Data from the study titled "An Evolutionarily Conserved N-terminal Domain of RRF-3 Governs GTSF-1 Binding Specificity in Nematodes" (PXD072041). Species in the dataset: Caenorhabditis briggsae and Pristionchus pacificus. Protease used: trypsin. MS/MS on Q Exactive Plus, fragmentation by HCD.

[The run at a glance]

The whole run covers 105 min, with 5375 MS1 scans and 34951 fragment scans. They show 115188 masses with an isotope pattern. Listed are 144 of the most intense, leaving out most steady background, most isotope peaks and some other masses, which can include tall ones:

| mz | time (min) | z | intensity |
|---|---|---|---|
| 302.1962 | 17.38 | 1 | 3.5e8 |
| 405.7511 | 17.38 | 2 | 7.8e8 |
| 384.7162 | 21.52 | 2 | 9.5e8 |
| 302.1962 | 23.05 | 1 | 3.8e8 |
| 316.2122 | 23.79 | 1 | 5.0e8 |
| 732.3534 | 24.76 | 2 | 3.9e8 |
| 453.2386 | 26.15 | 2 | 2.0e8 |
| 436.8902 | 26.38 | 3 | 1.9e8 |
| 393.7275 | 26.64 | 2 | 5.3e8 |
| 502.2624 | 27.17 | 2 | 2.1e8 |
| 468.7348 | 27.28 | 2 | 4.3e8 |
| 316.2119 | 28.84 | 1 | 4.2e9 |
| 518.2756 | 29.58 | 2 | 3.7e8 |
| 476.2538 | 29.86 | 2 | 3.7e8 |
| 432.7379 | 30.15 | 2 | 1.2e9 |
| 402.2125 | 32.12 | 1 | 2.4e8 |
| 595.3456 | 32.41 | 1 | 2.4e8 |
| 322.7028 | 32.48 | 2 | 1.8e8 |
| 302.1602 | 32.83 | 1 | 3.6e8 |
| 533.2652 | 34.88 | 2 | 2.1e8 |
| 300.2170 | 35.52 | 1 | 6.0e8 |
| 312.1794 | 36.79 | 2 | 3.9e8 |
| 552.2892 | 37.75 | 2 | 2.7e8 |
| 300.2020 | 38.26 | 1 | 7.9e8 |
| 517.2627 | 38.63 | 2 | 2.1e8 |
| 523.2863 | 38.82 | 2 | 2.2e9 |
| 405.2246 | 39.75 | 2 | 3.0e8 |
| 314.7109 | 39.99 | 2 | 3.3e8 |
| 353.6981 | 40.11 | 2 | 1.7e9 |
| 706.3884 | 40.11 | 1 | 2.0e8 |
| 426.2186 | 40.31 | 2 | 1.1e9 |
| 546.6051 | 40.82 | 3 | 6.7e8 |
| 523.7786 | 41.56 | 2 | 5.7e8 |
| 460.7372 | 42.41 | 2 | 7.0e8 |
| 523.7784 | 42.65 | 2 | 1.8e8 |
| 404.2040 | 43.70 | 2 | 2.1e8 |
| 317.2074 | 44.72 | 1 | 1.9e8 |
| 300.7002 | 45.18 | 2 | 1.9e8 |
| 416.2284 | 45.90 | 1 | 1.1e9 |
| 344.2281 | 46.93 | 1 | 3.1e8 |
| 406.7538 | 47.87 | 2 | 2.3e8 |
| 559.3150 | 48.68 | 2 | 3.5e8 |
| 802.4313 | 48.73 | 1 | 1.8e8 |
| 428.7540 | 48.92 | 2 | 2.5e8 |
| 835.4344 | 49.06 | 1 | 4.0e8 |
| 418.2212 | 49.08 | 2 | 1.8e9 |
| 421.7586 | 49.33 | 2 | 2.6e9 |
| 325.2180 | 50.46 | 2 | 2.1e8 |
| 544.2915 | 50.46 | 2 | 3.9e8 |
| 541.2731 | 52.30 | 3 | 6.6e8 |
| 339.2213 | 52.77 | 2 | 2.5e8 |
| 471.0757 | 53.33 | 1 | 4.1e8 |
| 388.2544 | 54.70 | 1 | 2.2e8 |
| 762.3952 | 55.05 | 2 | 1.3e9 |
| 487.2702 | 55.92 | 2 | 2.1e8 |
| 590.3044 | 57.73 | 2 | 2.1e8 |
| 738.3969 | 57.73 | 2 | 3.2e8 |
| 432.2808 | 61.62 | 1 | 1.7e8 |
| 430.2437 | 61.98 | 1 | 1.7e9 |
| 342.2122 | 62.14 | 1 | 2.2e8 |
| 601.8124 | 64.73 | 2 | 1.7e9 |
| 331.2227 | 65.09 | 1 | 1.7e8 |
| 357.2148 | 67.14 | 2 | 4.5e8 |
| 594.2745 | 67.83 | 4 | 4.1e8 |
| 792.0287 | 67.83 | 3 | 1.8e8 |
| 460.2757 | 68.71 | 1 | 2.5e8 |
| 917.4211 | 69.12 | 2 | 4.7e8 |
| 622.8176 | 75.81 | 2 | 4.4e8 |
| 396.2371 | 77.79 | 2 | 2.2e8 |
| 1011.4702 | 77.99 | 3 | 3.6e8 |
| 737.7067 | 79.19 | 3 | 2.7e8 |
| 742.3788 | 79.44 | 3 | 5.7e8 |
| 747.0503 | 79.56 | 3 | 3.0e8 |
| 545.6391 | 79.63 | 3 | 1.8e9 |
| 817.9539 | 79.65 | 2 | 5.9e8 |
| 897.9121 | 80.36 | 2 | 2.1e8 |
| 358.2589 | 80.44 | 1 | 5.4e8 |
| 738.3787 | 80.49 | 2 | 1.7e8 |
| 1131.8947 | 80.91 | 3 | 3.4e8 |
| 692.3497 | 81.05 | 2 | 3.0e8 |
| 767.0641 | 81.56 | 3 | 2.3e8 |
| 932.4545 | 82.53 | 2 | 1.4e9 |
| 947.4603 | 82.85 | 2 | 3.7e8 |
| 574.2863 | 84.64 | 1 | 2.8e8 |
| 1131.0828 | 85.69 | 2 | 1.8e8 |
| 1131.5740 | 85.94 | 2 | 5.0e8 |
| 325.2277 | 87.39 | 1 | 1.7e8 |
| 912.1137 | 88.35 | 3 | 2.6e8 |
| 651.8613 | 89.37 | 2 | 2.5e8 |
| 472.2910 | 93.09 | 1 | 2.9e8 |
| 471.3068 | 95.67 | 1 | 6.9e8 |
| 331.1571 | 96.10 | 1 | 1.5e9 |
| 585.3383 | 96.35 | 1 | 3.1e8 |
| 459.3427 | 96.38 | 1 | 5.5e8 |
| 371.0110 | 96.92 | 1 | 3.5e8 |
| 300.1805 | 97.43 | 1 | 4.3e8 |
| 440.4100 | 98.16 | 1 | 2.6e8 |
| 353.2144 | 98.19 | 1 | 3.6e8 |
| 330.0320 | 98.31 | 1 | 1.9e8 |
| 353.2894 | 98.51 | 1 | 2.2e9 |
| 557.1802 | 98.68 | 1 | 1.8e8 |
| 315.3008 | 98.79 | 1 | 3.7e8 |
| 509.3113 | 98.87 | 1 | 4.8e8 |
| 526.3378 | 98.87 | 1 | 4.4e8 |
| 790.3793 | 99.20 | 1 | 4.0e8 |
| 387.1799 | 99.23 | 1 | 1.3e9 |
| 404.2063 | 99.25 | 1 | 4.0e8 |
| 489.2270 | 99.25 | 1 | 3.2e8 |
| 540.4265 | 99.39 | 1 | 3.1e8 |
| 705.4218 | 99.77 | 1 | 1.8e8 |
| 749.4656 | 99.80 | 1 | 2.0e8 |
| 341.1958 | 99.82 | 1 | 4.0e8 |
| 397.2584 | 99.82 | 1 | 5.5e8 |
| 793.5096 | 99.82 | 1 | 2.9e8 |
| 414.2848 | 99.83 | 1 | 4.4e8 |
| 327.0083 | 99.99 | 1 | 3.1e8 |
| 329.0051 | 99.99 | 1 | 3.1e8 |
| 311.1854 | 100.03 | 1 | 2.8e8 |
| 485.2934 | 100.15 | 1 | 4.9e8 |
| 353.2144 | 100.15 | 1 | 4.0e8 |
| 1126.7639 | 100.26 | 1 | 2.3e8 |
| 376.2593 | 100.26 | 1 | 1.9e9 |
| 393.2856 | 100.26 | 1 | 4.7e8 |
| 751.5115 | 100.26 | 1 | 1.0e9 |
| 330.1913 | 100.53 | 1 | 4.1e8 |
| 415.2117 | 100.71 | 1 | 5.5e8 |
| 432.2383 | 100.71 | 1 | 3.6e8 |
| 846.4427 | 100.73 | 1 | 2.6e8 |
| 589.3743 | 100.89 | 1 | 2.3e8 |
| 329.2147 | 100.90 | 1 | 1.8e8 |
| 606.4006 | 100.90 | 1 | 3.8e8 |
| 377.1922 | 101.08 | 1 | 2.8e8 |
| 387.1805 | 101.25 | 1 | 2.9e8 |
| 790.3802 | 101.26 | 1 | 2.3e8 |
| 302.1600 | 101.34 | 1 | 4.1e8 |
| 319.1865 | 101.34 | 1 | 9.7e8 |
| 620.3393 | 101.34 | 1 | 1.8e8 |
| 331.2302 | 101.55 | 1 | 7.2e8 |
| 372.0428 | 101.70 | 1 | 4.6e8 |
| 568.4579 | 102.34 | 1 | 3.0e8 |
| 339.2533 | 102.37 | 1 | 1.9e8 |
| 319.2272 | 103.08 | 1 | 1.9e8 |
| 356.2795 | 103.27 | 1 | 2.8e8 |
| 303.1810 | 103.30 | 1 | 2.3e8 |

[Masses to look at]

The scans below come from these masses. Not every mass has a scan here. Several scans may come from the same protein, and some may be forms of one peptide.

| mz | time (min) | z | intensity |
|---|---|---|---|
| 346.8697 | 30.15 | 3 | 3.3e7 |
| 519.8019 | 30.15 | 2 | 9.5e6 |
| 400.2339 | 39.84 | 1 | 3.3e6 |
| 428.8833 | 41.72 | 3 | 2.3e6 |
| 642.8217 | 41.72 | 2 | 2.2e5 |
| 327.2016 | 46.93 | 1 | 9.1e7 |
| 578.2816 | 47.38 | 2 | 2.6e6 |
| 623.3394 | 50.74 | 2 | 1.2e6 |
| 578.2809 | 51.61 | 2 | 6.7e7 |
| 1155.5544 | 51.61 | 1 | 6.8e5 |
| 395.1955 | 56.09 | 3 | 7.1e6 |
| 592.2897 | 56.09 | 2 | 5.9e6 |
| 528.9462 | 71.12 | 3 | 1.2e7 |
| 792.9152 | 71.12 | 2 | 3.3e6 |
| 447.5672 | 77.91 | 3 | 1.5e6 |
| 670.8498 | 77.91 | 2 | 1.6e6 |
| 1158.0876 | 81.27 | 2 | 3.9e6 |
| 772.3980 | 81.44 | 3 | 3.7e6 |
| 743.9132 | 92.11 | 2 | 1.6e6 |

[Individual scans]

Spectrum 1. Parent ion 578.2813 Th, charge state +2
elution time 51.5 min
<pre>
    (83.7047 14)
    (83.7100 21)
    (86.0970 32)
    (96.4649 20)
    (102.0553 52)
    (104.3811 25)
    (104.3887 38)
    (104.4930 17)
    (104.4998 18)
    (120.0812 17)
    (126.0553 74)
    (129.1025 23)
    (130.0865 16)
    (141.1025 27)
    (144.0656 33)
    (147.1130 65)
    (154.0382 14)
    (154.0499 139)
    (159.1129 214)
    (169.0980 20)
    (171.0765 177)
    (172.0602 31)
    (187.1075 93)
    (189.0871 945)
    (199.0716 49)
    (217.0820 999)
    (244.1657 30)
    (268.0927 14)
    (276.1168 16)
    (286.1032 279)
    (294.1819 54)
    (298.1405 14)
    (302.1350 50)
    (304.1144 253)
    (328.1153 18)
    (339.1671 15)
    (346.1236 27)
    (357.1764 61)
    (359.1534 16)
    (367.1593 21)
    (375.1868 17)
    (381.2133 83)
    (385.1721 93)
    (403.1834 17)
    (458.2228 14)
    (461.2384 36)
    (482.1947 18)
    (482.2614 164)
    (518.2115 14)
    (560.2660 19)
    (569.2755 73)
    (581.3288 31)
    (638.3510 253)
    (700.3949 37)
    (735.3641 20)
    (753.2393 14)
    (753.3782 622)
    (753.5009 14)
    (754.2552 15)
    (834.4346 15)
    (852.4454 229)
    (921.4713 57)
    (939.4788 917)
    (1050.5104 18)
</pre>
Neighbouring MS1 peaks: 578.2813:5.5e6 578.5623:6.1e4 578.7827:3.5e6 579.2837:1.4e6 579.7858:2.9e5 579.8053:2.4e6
What it could be:
#1 SESVDGVTSFK (confidence 0.99)
Assignments:
ion	m/z
y1 +K	147.1130
y2 +F	294.1819
y3 +S	381.2133
y4 +T	482.2614
y5 +V	581.3288
y6 +G	638.3510
y7 +D	753.3782
y8 +V	852.4454
y9 +S	939.4788
b2 +SE	217.0820
b3 +S	304.1144
b4 +V	403.1834
b5 +D	518.2115
y1-H2O	129.1025
y1-NH3	130.0865
y7-H2O	735.3641
y8-H2O	834.4346
y9-H2O	921.4713
y9-H2O^2	461.2384
y10-H2O	1050.5104
b2-H2O	199.0716
b3-H2O	286.1032
b4-H2O	385.1721
a2	189.0871
a3	276.1168
a4	375.1868
p-H2O^2	569.2755
SV-CO internal	159.1129
SV-H2O internal	169.0980
SV internal	187.1075
SVD internal	302.1350
SVDG internal	359.1534
immonium E	102.0553
immonium F	120.0812

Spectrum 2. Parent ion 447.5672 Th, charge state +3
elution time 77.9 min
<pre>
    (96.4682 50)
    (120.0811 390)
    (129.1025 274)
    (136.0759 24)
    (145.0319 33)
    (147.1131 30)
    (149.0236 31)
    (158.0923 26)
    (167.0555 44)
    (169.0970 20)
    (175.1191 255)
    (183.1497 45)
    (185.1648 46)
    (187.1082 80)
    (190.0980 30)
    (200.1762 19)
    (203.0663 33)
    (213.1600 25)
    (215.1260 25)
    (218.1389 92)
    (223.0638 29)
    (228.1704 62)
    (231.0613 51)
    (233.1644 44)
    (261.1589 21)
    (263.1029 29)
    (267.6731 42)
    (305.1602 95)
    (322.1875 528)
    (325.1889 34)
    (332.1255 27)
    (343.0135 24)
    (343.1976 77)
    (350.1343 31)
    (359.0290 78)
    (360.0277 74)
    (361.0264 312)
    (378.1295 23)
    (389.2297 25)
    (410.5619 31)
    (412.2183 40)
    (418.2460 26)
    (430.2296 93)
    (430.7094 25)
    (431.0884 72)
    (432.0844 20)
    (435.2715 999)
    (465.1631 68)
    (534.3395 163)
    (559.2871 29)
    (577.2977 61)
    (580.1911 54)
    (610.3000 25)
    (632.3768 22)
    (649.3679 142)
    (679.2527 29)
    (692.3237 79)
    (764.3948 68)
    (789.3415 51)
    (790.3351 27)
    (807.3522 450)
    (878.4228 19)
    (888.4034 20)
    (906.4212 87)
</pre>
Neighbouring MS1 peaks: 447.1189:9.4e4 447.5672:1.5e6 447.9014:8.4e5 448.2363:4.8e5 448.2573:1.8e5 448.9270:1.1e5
What it could be:
#1 KVN(+0.98)SFDDVIFR (confidence 0.99)
Assignments:
ion	m/z
y1 +R	175.1191
y2 +F	322.1875
y3 +I	435.2715
y3^2	218.1389
y4 +V	534.3395
y4^2	267.6731
y5 +D	649.3679
y5^2	325.1889
y6 +D	764.3948
b2 +KV	228.1704
b3 +N(+0.98)	343.1976
b4 +S	430.2296
b5 +F	577.2977
b6 +D	692.3237
b7 +D	807.3522
b8 +V	906.4212
y1-NH3	158.0923
y2-NH3	305.1602
y3-NH3	418.2460
b4-H2O	412.2183
b5-H2O	559.2871
b7-H2O	789.3415
b8-H2O	888.4034
a2	200.1762
a8	878.4228
VI-CO internal	185.1648
N(+0.98)S internal	203.0663
VI internal	213.1600
DD internal	231.0613
IF-CO internal	233.1644
IF internal	261.1589
FD internal	263.1029
N(+0.98)SF-H2O internal	332.1255
N(+0.98)SF internal	350.1343
FDD internal	378.1295
N(+0.98)SFD internal	465.1631
immonium F	120.0811

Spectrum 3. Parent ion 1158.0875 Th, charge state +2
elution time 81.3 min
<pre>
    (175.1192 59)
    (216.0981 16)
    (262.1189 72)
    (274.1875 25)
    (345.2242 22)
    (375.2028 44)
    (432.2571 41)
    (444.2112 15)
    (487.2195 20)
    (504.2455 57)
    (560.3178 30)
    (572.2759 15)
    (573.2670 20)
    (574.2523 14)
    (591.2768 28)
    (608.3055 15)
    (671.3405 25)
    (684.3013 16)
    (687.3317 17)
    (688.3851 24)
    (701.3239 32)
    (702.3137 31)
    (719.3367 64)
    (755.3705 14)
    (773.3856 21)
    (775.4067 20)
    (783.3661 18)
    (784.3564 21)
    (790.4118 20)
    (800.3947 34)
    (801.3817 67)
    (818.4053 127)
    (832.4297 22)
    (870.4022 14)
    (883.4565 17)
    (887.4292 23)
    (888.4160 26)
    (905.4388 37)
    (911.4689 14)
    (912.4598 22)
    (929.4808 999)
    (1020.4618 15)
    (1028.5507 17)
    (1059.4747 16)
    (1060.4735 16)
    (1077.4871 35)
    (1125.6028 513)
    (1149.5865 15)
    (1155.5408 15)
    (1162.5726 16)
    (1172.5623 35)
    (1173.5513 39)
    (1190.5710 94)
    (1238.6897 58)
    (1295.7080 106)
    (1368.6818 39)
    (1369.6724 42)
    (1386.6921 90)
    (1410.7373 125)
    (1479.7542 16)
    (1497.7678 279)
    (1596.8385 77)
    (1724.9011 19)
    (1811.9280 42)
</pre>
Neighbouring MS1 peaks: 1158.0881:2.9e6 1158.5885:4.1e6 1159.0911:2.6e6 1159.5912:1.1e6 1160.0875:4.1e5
What it could be:
#1 FNLESQVSN(+0.98)GLPVPGSQQSAVR (confidence 0.99)
Assignments:
ion	m/z
y1 +R	175.1192
y2 +V	274.1875
y3 +A	345.2242
y4 +S	432.2571
y5 +Q	560.3178
y7 +SQ	775.4067
y8 +G	832.4297
y9 +P	929.4808
y10 +V	1028.5507
y11 +P	1125.6028
y12 +L	1238.6897
y13 +G	1295.7080
y14 +N(+0.98)	1410.7373
y15 +S	1497.7678
y16 +V	1596.8385
y17 +Q	1724.9011
y18 +S	1811.9280
b2 +FN	262.1189
b3 +L	375.2028
b4 +E	504.2455
b5 +S	591.2768
b6 +Q	719.3367
b7 +V	818.4053
b8 +S	905.4388
b9 +N(+0.98)	1020.4618
b10 +G	1077.4871
b11 +L	1190.5710
b13 +PV	1386.6921
y9-H2O	911.4689
y9-NH3	912.4598
y15-H2O	1479.7542
y16-NH3^2	790.4118
b4-NH3	487.2195
b5-H2O	573.2670
b5-NH3	574.2523
b6-H2O	701.3239
b6-NH3	702.3137
b7-H2O	800.3947
b7-NH3	801.3817
b8-H2O	887.4292
b8-NH3	888.4160
b10-H2O	1059.4747
b11-H2O	1172.5623
b11-NH3	1173.5513
b13-H2O	1368.6818
b13-NH3	1369.6724
a11	1162.5726
SQ internal	216.0981
NLES internal	444.2112
b10-H2O iso1	1060.4735

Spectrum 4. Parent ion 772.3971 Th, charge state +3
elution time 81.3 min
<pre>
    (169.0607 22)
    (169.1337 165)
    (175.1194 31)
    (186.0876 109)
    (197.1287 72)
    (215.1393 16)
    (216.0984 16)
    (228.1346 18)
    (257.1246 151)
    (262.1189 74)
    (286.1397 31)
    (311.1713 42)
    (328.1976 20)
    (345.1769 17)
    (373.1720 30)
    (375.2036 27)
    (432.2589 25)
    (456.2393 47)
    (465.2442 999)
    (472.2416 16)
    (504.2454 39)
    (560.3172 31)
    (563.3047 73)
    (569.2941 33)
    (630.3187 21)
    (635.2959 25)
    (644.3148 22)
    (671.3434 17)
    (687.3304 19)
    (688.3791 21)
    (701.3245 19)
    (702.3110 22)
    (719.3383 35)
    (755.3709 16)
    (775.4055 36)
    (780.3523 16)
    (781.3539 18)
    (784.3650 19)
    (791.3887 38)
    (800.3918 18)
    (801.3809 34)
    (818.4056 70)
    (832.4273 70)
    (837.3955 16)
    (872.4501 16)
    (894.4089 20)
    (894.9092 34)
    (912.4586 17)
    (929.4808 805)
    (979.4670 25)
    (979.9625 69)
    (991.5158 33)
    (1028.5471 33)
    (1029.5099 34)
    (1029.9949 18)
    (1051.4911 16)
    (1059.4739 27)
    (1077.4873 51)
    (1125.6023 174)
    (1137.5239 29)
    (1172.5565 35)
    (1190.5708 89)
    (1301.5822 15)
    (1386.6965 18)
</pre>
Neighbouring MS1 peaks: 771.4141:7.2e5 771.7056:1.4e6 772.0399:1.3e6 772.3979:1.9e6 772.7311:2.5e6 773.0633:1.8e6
The same neutral mass as scan 3, in a different charge state and at about the same time. The peaks in common include that scan's y1, y4, y5, y7, y8, y9, y10 and y11.
What it could be:
#1 FNLESQVSN(+0.98)GLPVPGSQQSAVR (confidence 0.95)
Assignments:
ion	m/z
y1 +R	175.1194
y4 +SAV	432.2589
y5 +Q	560.3172
y6 +Q	688.3791
y7 +S	775.4055
y8 +G	832.4273
y9 +P	929.4808
y9^2	465.2442
y10 +V	1028.5471
y11 +P	1125.6023
y11^2	563.3047
b2 +FN	262.1189
b3 +L	375.2036
b4 +E	504.2454
b6 +SQ	719.3383
b7 +V	818.4056
b10 +SN(+0.98)G	1077.4873
b11 +L	1190.5708
b13 +PV	1386.6965
y3-NH3	328.1976
y6-NH3	671.3434
y9-NH3	912.4586
y9-H2O^2	456.2393
b6-H2O	701.3245
b6-NH3	702.3110
b7-H2O	800.3918
b7-NH3	801.3809
b10-H2O	1059.4739
b11-H2O	1172.5565
PV-CO internal	169.1337
PV internal	197.1287
SQ internal	216.0984
NL internal	228.1346
QQ internal	257.1246
N(+0.98)GL internal	286.1397
SN(+0.98)GL internal	373.1720

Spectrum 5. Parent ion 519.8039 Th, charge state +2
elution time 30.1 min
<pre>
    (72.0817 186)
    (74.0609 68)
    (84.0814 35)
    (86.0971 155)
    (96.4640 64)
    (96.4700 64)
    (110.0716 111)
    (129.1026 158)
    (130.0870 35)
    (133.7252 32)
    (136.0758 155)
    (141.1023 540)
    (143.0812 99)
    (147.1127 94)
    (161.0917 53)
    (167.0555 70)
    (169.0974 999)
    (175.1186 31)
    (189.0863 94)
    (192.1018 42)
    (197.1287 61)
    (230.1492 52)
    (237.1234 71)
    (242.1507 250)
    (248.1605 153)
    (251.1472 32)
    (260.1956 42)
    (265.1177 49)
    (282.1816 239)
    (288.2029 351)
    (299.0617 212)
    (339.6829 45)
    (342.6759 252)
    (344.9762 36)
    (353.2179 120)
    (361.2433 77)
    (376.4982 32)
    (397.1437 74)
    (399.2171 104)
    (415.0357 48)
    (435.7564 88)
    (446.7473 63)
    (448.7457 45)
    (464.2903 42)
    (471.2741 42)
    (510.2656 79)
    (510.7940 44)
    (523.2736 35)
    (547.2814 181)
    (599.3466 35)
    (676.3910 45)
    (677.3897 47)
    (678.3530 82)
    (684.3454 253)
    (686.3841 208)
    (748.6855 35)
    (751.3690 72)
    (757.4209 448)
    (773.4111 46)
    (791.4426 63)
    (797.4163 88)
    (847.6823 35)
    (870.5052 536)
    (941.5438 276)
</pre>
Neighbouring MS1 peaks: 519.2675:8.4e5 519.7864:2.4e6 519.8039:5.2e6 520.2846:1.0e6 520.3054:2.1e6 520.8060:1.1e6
What it could be:
#1 PALASTHITK (confidence 0.99)
Assignments:
ion	m/z
y1 +K	147.1127
y2 +T	248.1605
y3 +I	361.2433
y5 +TH	599.3466
y6 +S	686.3841
y7 +A	757.4209
y8 +L	870.5052
y8^2	435.7564
y9 +A	941.5438
y9^2	471.2741
b2 +PA	169.0974
b3 +L	282.1816
b4 +A	353.2179
b7 +STH	678.3530
b7^2	339.6829
b8 +I	791.4426
b9^2 +T	446.7473
y1-H2O	129.1026
y1-NH3	130.0870
y2-H2O	230.1492
a2	141.1023
p-H2O^2	510.7940
ST-CO internal	161.0917
ST internal	189.0863
immonium T	74.0609
immonium K-NH3	84.0814
immonium L/I	86.0971
immonium H	110.0716

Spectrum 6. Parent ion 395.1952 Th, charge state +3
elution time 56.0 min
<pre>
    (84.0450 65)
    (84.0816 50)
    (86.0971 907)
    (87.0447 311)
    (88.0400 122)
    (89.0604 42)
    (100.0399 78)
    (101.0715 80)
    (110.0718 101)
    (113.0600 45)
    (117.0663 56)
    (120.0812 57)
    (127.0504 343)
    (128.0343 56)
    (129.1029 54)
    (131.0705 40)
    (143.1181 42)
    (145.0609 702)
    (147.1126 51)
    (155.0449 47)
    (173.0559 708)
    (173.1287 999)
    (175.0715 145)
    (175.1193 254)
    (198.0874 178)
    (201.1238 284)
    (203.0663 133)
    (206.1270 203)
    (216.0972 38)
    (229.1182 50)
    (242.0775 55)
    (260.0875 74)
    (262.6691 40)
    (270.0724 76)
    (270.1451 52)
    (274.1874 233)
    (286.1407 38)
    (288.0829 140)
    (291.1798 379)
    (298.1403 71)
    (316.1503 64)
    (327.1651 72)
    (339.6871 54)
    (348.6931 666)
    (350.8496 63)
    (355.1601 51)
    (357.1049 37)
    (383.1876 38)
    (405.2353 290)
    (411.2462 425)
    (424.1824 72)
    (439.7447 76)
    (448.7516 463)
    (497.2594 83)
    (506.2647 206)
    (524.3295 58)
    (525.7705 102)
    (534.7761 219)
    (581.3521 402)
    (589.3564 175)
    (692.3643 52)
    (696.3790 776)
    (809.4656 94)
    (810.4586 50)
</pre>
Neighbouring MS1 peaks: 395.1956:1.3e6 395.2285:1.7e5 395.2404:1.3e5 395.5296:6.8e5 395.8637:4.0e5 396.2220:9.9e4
What it could be:
#1 N(+0.98)GDSLDGLHVR (confidence 0.99)
Assignments:
ion	m/z
y1 +R	175.1193
y2 +V	274.1874
y3 +H	411.2462
y3^2	206.1270
y4 +L	524.3295
y4^2	262.6691
y5 +G	581.3521
y5^2	291.1798
y6 +D	696.3790
y6^2	348.6931
y7 +L	809.4656
y7^2	405.2353
y8^2 +S	448.7516
y9^2 +D	506.2647
y10^2 +G	534.7761
b2 +N(+0.98)G	173.0559
b3 +D	288.0829
y6-H2O^2	339.6871
y8-H2O^2	439.7447
y9-H2O^2	497.2594
y10-H2O^2	525.7705
b2-H2O	155.0449
b3-H2O	270.0724
b4-H2O	357.1049
a1	88.0400
a2	145.0609
a3	260.0875
SL-CO internal	173.1287
DS-CO internal	175.0715
SL internal	201.1238
DS internal	203.0663
LD internal	229.1182
LDG internal	286.1407
DSL-H2O internal	298.1403
DSL internal	316.1503
immonium L/I	86.0971
immonium H	110.0718

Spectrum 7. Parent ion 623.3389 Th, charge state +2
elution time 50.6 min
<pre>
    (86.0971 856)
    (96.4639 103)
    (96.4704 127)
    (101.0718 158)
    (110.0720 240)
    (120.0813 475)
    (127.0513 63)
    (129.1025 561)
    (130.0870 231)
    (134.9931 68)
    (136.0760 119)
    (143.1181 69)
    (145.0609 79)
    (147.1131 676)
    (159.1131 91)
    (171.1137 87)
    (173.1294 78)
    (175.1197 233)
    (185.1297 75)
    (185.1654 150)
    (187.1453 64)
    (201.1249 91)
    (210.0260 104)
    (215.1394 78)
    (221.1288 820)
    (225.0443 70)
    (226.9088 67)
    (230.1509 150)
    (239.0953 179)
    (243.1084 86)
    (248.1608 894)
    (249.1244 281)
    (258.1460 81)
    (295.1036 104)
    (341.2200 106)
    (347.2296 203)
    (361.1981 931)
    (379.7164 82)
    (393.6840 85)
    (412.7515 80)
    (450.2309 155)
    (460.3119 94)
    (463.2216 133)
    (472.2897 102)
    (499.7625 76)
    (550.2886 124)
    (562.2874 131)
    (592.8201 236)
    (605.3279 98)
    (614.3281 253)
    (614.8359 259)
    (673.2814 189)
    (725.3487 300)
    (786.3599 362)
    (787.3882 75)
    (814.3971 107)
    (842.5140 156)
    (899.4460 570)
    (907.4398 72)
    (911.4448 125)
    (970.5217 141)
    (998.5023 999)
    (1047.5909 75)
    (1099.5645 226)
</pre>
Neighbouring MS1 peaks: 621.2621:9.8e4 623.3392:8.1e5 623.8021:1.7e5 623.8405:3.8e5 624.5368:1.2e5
What it could be:
#1 (+42.01)-REESELLVTK (confidence 0.30)
#2 (+42.01)-REESEIIVTK (confidence 0.30)
Mass alone cannot separate the I and L versions.
Assignments, assuming the first:
ion	m/z
y1 +K	147.1131
y2 +T	248.1608
y3 +V	347.2296
y4 +L	460.3119
b5	673.2814
b6 +L	786.3599
b6^2	393.6840
b7 +L	899.4460
b7^2	450.2309
b8 +V	998.5023
b8^2	499.7625
b9 +T	1099.5645
b9^2	550.2886
y1-H2O	129.1025
y1-NH3	130.0870
y2-H2O	230.1509
a8	970.5217
p-H2O^2	614.3281
p-NH3^2	614.8359
VT-CO internal	173.1294
VT internal	201.1249
immonium L/I	86.0971

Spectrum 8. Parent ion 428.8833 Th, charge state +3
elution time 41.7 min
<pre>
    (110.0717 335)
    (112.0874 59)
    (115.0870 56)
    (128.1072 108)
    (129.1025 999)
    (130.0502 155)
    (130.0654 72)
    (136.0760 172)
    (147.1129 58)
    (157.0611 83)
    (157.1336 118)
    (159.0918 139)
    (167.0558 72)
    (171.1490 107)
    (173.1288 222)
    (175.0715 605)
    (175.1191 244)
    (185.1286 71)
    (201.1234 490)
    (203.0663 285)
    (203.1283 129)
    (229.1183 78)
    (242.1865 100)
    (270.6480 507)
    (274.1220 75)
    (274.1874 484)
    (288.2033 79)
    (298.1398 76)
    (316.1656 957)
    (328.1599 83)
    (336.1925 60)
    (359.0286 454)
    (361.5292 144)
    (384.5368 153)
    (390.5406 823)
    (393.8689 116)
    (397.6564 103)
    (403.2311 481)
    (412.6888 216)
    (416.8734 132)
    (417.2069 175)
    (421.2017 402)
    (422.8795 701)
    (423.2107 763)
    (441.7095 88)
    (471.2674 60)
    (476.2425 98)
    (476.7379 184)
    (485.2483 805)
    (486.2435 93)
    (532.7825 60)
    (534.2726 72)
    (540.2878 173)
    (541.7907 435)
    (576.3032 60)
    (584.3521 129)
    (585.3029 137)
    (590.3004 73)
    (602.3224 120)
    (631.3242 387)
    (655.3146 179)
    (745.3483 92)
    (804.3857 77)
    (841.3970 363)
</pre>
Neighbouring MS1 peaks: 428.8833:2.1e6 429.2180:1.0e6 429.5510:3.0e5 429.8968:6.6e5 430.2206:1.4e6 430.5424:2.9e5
What it could be:
#1 DSLKWDHEVR (confidence 0.99)
Assignments:
ion	m/z
y1 +R	175.1191
y2 +V	274.1874
y3 +E	403.2311
y4 +H	540.2878
y4^2	270.6480
y5 +D	655.3146
y5^2	328.1599
y6 +W	841.3970
y6^2	421.2017
y7^2 +K	485.2483
y8^2 +L	541.7907
y8^3	361.5292
y9^2 +S	585.3029
y9^3	390.5406
b2 +DS	203.0663
b6	745.3483
b7^2 +H	441.7095
y6-NH3^2	412.6888
y7-H2O^2	476.2425
y7-NH3^2	476.7379
y8-H2O^2	532.7825
y9-H2O^2	576.3032
b3-H2O	298.1398
a2	175.0715
p-H2O^3	422.8795
p-NH3^3	423.2107
SL-CO internal	173.1288
SL internal	201.1234
EV internal	229.1183
LK internal	242.1865
immonium H	110.0717
immonium R-NH3	112.0874
immonium W	159.0918

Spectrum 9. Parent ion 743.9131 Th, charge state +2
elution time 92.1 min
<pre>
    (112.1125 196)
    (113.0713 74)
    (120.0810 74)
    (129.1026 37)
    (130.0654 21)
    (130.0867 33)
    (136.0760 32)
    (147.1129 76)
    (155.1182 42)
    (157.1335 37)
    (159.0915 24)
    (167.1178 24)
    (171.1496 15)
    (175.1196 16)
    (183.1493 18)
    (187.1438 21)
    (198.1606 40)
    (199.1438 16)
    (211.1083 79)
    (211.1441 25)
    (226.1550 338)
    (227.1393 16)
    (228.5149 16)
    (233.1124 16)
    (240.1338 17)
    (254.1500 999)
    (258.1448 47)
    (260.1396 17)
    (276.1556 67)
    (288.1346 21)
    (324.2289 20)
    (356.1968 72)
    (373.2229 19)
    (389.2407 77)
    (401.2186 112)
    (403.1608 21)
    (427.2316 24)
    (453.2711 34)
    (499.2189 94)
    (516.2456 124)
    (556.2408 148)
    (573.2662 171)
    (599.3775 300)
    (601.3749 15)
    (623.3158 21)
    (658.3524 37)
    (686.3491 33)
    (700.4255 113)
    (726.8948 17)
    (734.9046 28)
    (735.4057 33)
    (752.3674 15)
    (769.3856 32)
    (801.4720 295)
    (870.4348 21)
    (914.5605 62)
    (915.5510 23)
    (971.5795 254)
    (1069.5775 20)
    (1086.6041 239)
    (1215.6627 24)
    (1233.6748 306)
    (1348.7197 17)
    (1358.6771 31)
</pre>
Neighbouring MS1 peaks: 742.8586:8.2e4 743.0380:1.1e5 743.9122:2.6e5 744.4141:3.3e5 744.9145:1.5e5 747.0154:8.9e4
What it could be:
#1 (+26.02)-INFDGLTTPLLEK (confidence 0.80)
Assignments:
ion	m/z
y1 +K	147.1129
y2 +E	276.1556
y3 +L	389.2407
y5 +PL	599.3775
y6 +T	700.4255
y7 +T	801.4720
y8 +L	914.5605
y9 +G	971.5795
y10 +D	1086.6041
y11 +F	1233.6748
b2 +(+26.02)-IN	254.1500
b3 +F	401.2186
b4 +D	516.2456
b5 +G	573.2662
b6 +L	686.3491
y1-H2O	129.1026
y1-NH3	130.0867
y2-H2O	258.1448
y10-NH3	1069.5775
y11-H2O	1215.6627
b4-NH3	499.2189
b5-NH3	556.2408
b7-H2O	769.3856
b8-H2O	870.4348
a1	112.1125
a2	226.1550
a3	373.2229
a6	658.3524
p-H2O^2	734.9046
p-NH3^2	735.4057
PL-CO internal	183.1493
PL internal	211.1441
PLL internal	324.2289
PLLE internal	453.2711
immonium F	120.0810

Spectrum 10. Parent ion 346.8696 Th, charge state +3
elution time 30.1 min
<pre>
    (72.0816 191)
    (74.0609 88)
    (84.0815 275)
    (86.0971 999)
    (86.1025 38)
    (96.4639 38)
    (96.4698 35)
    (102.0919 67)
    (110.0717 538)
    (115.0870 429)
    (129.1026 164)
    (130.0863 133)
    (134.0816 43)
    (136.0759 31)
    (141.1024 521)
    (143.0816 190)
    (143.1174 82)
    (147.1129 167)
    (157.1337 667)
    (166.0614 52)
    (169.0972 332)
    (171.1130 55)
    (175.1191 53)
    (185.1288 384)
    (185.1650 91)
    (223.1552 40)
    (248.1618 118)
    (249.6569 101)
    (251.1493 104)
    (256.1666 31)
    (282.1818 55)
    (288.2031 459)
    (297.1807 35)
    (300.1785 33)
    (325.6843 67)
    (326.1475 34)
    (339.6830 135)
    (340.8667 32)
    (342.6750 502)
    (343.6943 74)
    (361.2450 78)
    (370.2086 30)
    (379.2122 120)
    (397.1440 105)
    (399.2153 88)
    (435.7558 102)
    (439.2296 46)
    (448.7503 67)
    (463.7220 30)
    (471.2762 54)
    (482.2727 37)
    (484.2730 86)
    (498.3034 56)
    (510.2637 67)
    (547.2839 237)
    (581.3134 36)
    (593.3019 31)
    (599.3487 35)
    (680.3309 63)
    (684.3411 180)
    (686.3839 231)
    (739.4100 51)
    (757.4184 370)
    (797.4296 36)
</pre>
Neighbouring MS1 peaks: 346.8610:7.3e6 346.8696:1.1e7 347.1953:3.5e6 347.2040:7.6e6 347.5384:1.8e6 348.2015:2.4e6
Same neutral mass as scan 5, at another charge and at about the same time. Recurring here: scan 5's y1, y2, y3, y5, y6, y7, y8^2 and y9^2.
What it could be:
#1 PALASTHITK (confidence 0.99)
Assignments:
ion	m/z
y1 +K	147.1129
y1^2	74.0609
y2 +T	248.1618
y3 +I	361.2450
y4 +H	498.3034
y4^2	249.6569
y5 +T	599.3487
y5^2	300.1785
y6 +S	686.3839
y6^2	343.6943
y7 +A	757.4184
y7^2	379.2122
y8^2 +L	435.7558
y9^2 +A	471.2762
b2 +PA	169.0972
b3 +L	282.1818
b7^2	339.6830
y1-H2O	129.1026
y1-NH3	130.0863
y7-H2O	739.4100
y7-H2O^2	370.2086
a2	141.1024
p-H2O^3	340.8667
AL-CO internal	157.1337
AL internal	185.1288
HI-CO internal	223.1552
HI internal	251.1493
ALA internal	256.1666
STH internal	326.1475
STHI internal	439.2296
immonium K-NH3	84.0815
immonium L/I	86.0971
immonium H	110.0717

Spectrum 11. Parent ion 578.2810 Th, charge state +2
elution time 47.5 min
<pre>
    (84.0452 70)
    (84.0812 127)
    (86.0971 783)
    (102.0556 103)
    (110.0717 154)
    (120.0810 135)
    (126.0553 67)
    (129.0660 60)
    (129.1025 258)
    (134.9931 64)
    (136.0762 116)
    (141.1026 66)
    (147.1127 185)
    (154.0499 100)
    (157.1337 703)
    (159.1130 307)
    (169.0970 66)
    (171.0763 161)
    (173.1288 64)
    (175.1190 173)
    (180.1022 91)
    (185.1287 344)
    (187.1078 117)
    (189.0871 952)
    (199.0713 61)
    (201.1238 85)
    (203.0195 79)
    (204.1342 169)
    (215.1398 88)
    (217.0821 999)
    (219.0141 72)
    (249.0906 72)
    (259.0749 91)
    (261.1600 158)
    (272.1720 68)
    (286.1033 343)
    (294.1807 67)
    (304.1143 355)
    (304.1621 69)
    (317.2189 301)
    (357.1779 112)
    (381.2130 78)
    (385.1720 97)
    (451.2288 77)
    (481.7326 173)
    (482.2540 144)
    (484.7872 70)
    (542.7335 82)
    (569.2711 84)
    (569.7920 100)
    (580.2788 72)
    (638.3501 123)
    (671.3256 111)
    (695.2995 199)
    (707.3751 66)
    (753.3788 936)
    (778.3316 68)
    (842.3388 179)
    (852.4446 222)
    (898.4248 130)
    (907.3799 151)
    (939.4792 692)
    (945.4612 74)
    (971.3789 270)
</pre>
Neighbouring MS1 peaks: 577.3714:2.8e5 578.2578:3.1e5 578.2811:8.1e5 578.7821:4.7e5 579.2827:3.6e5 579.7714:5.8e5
Same precursor as scan 1, but 4 min earlier. Shared peaks include that scan's b3, y1, y2, y3, y6, y7, y8 and y9.
What it could be:
#1 SESVDGVTSFK (confidence 0.99)
Assignments:
ion	m/z
y1 +K	147.1127
y2 +F	294.1807
y3 +S	381.2130
y6 +GVT	638.3501
y7 +D	753.3788
y8 +V	852.4446
y9 +S	939.4792
b2 +SE	217.0821
b3 +S	304.1143
y1-H2O	129.1025
b2-H2O	199.0713
b3-H2O	286.1033
b4-H2O	385.1720
a2	189.0871
p-H2O^2	569.2711
SV-CO internal	159.1130
SV-H2O internal	169.0970
VT-CO internal	173.1288
SV internal	187.1078
VT internal	201.1238
immonium E-H2O	84.0452
immonium K-NH3	84.0812
immonium E	102.0556
immonium F	120.0810

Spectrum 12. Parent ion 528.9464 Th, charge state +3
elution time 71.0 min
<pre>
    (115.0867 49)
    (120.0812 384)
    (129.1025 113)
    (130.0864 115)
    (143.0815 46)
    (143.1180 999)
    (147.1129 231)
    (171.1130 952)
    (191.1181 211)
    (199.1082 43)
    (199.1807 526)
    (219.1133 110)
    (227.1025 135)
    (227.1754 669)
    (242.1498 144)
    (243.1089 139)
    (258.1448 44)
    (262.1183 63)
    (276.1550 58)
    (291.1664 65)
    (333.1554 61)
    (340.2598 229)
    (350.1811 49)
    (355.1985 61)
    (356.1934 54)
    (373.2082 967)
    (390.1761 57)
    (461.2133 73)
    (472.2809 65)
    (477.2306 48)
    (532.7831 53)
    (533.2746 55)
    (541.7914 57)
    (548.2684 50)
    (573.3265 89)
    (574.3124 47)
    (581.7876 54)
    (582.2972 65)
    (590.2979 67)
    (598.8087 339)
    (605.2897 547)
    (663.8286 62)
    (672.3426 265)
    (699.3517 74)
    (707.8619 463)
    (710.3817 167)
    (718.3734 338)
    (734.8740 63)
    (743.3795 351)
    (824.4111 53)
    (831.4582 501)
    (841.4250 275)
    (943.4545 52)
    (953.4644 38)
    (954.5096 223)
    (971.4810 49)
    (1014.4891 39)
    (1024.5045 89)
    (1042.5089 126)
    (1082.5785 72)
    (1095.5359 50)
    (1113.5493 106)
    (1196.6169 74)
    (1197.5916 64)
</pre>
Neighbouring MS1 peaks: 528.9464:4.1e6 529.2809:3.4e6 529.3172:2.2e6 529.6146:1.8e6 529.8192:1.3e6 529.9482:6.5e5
What it could be:
#1 VAAFNQIMHTVPEK (confidence 0.99)
Assignments:
ion	m/z
y1 +K	147.1129
y2 +E	276.1550
y3 +P	373.2082
y4 +V	472.2809
y5 +T	573.3265
y6 +H	710.3817
y7 +M	841.4250
y8 +I	954.5096
y9^2 +Q	541.7914
y10 +N	1196.6169
y10^2	598.8087
y11^2 +F	672.3426
y12^2 +A	707.8619
y13^2 +A	743.3795
b2 +VA	171.1130
b3 +A	242.1498
b10	1113.5493
y1-H2O	129.1025
y1-NH3	130.0864
y2-H2O	258.1448
y3-H2O	355.1985
y9-H2O^2	532.7831
y9-NH3^2	533.2746
y10-NH3^2	590.2979
y11-NH3^2	663.8286
y12-NH3^2	699.3517
y13-NH3^2	734.8740
b10-H2O	1095.5359
a2	143.1180
AA-CO internal	115.0867
AA internal	143.0815
AF-CO internal	191.1181
PE-CO internal	199.1082
AF internal	219.1133
PE internal	227.1025
NQ internal	243.1089
FN internal	262.1183
AFN internal	333.1554
NQI internal	356.1934
FNQ internal	390.1761
AFNQ internal	461.2133
immonium F	120.0812

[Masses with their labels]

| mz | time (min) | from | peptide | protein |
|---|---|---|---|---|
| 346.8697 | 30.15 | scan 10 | PALASTHITK | a variant or close relative of Vit-6 (A0A2A6BXK3) |
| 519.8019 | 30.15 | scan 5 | PALASTHITK | a variant or close relative of Vit-6 (A0A2A6BXK3) |
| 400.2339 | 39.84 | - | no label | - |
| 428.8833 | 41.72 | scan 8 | DSLKWDHEVR | Vit-6 (A0A2A6BXK3) (or a close relative) |
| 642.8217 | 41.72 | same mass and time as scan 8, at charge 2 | DSLKWDHEVR | Vit-6 (A0A2A6BXK3) (or a close relative) |
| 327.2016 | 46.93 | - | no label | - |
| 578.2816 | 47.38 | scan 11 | SESVDGVTSFK | Vit-6 (A0A2A6BXK3) |
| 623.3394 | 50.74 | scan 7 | (+42.01)-REESELLVTK (only a guess) | a variant or close relative of Vit-6 (A0A2A6BXK3), if the peptide is right |
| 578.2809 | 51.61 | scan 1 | SESVDGVTSFK | Vit-6 (A0A2A6BXK3) |
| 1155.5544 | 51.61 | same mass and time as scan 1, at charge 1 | SESVDGVTSFK | Vit-6 (A0A2A6BXK3) |
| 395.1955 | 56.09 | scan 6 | N(+0.98)GDSLDGLHVR | a variant or close relative of Vit-6 (A0A2A6BXK3) |
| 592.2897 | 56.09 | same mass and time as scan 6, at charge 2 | N(+0.98)GDSLDGLHVR | a variant or close relative of Vit-6 (A0A2A6BXK3) |
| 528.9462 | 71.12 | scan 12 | VAAFNQIMHTVPEK | a variant or close relative of Vit-6 (A0A2A6BXK3) |
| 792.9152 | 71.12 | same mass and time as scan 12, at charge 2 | VAAFNQIMHTVPEK | a variant or close relative of Vit-6 (A0A2A6BXK3) |
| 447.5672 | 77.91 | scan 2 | KVN(+0.98)SFDDVIFR | a variant or close relative of Vit-6 (A0A2A6BXK3) |
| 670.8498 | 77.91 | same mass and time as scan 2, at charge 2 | KVN(+0.98)SFDDVIFR | a variant or close relative of Vit-6 (A0A2A6BXK3) |
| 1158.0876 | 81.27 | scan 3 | FNLESQVSN(+0.98)GLPVPGSQQSAVR | a variant or close relative of Vit-6 (A0A2A6BXK3) |
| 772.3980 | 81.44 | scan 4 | FNLESQVSN(+0.98)GLPVPGSQQSAVR | a variant or close relative of Vit-6 (A0A2A6BXK3) |
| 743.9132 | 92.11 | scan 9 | (+26.02)-INFDGLTTPLLEK (uncertain) | a variant or close relative of Vit-6 (A0A2A6BXK3), if the peptide is right |

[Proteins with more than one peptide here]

- Scans 1, 2, 3, 4, 5, 6, 8, 10, 11 and 12: 7 peptides of Vit-6 (WBGene00278499, A0A2A6BXK3, Pristionchus pacificus) or of its close relatives. Scans 7 and 9 may belong here too.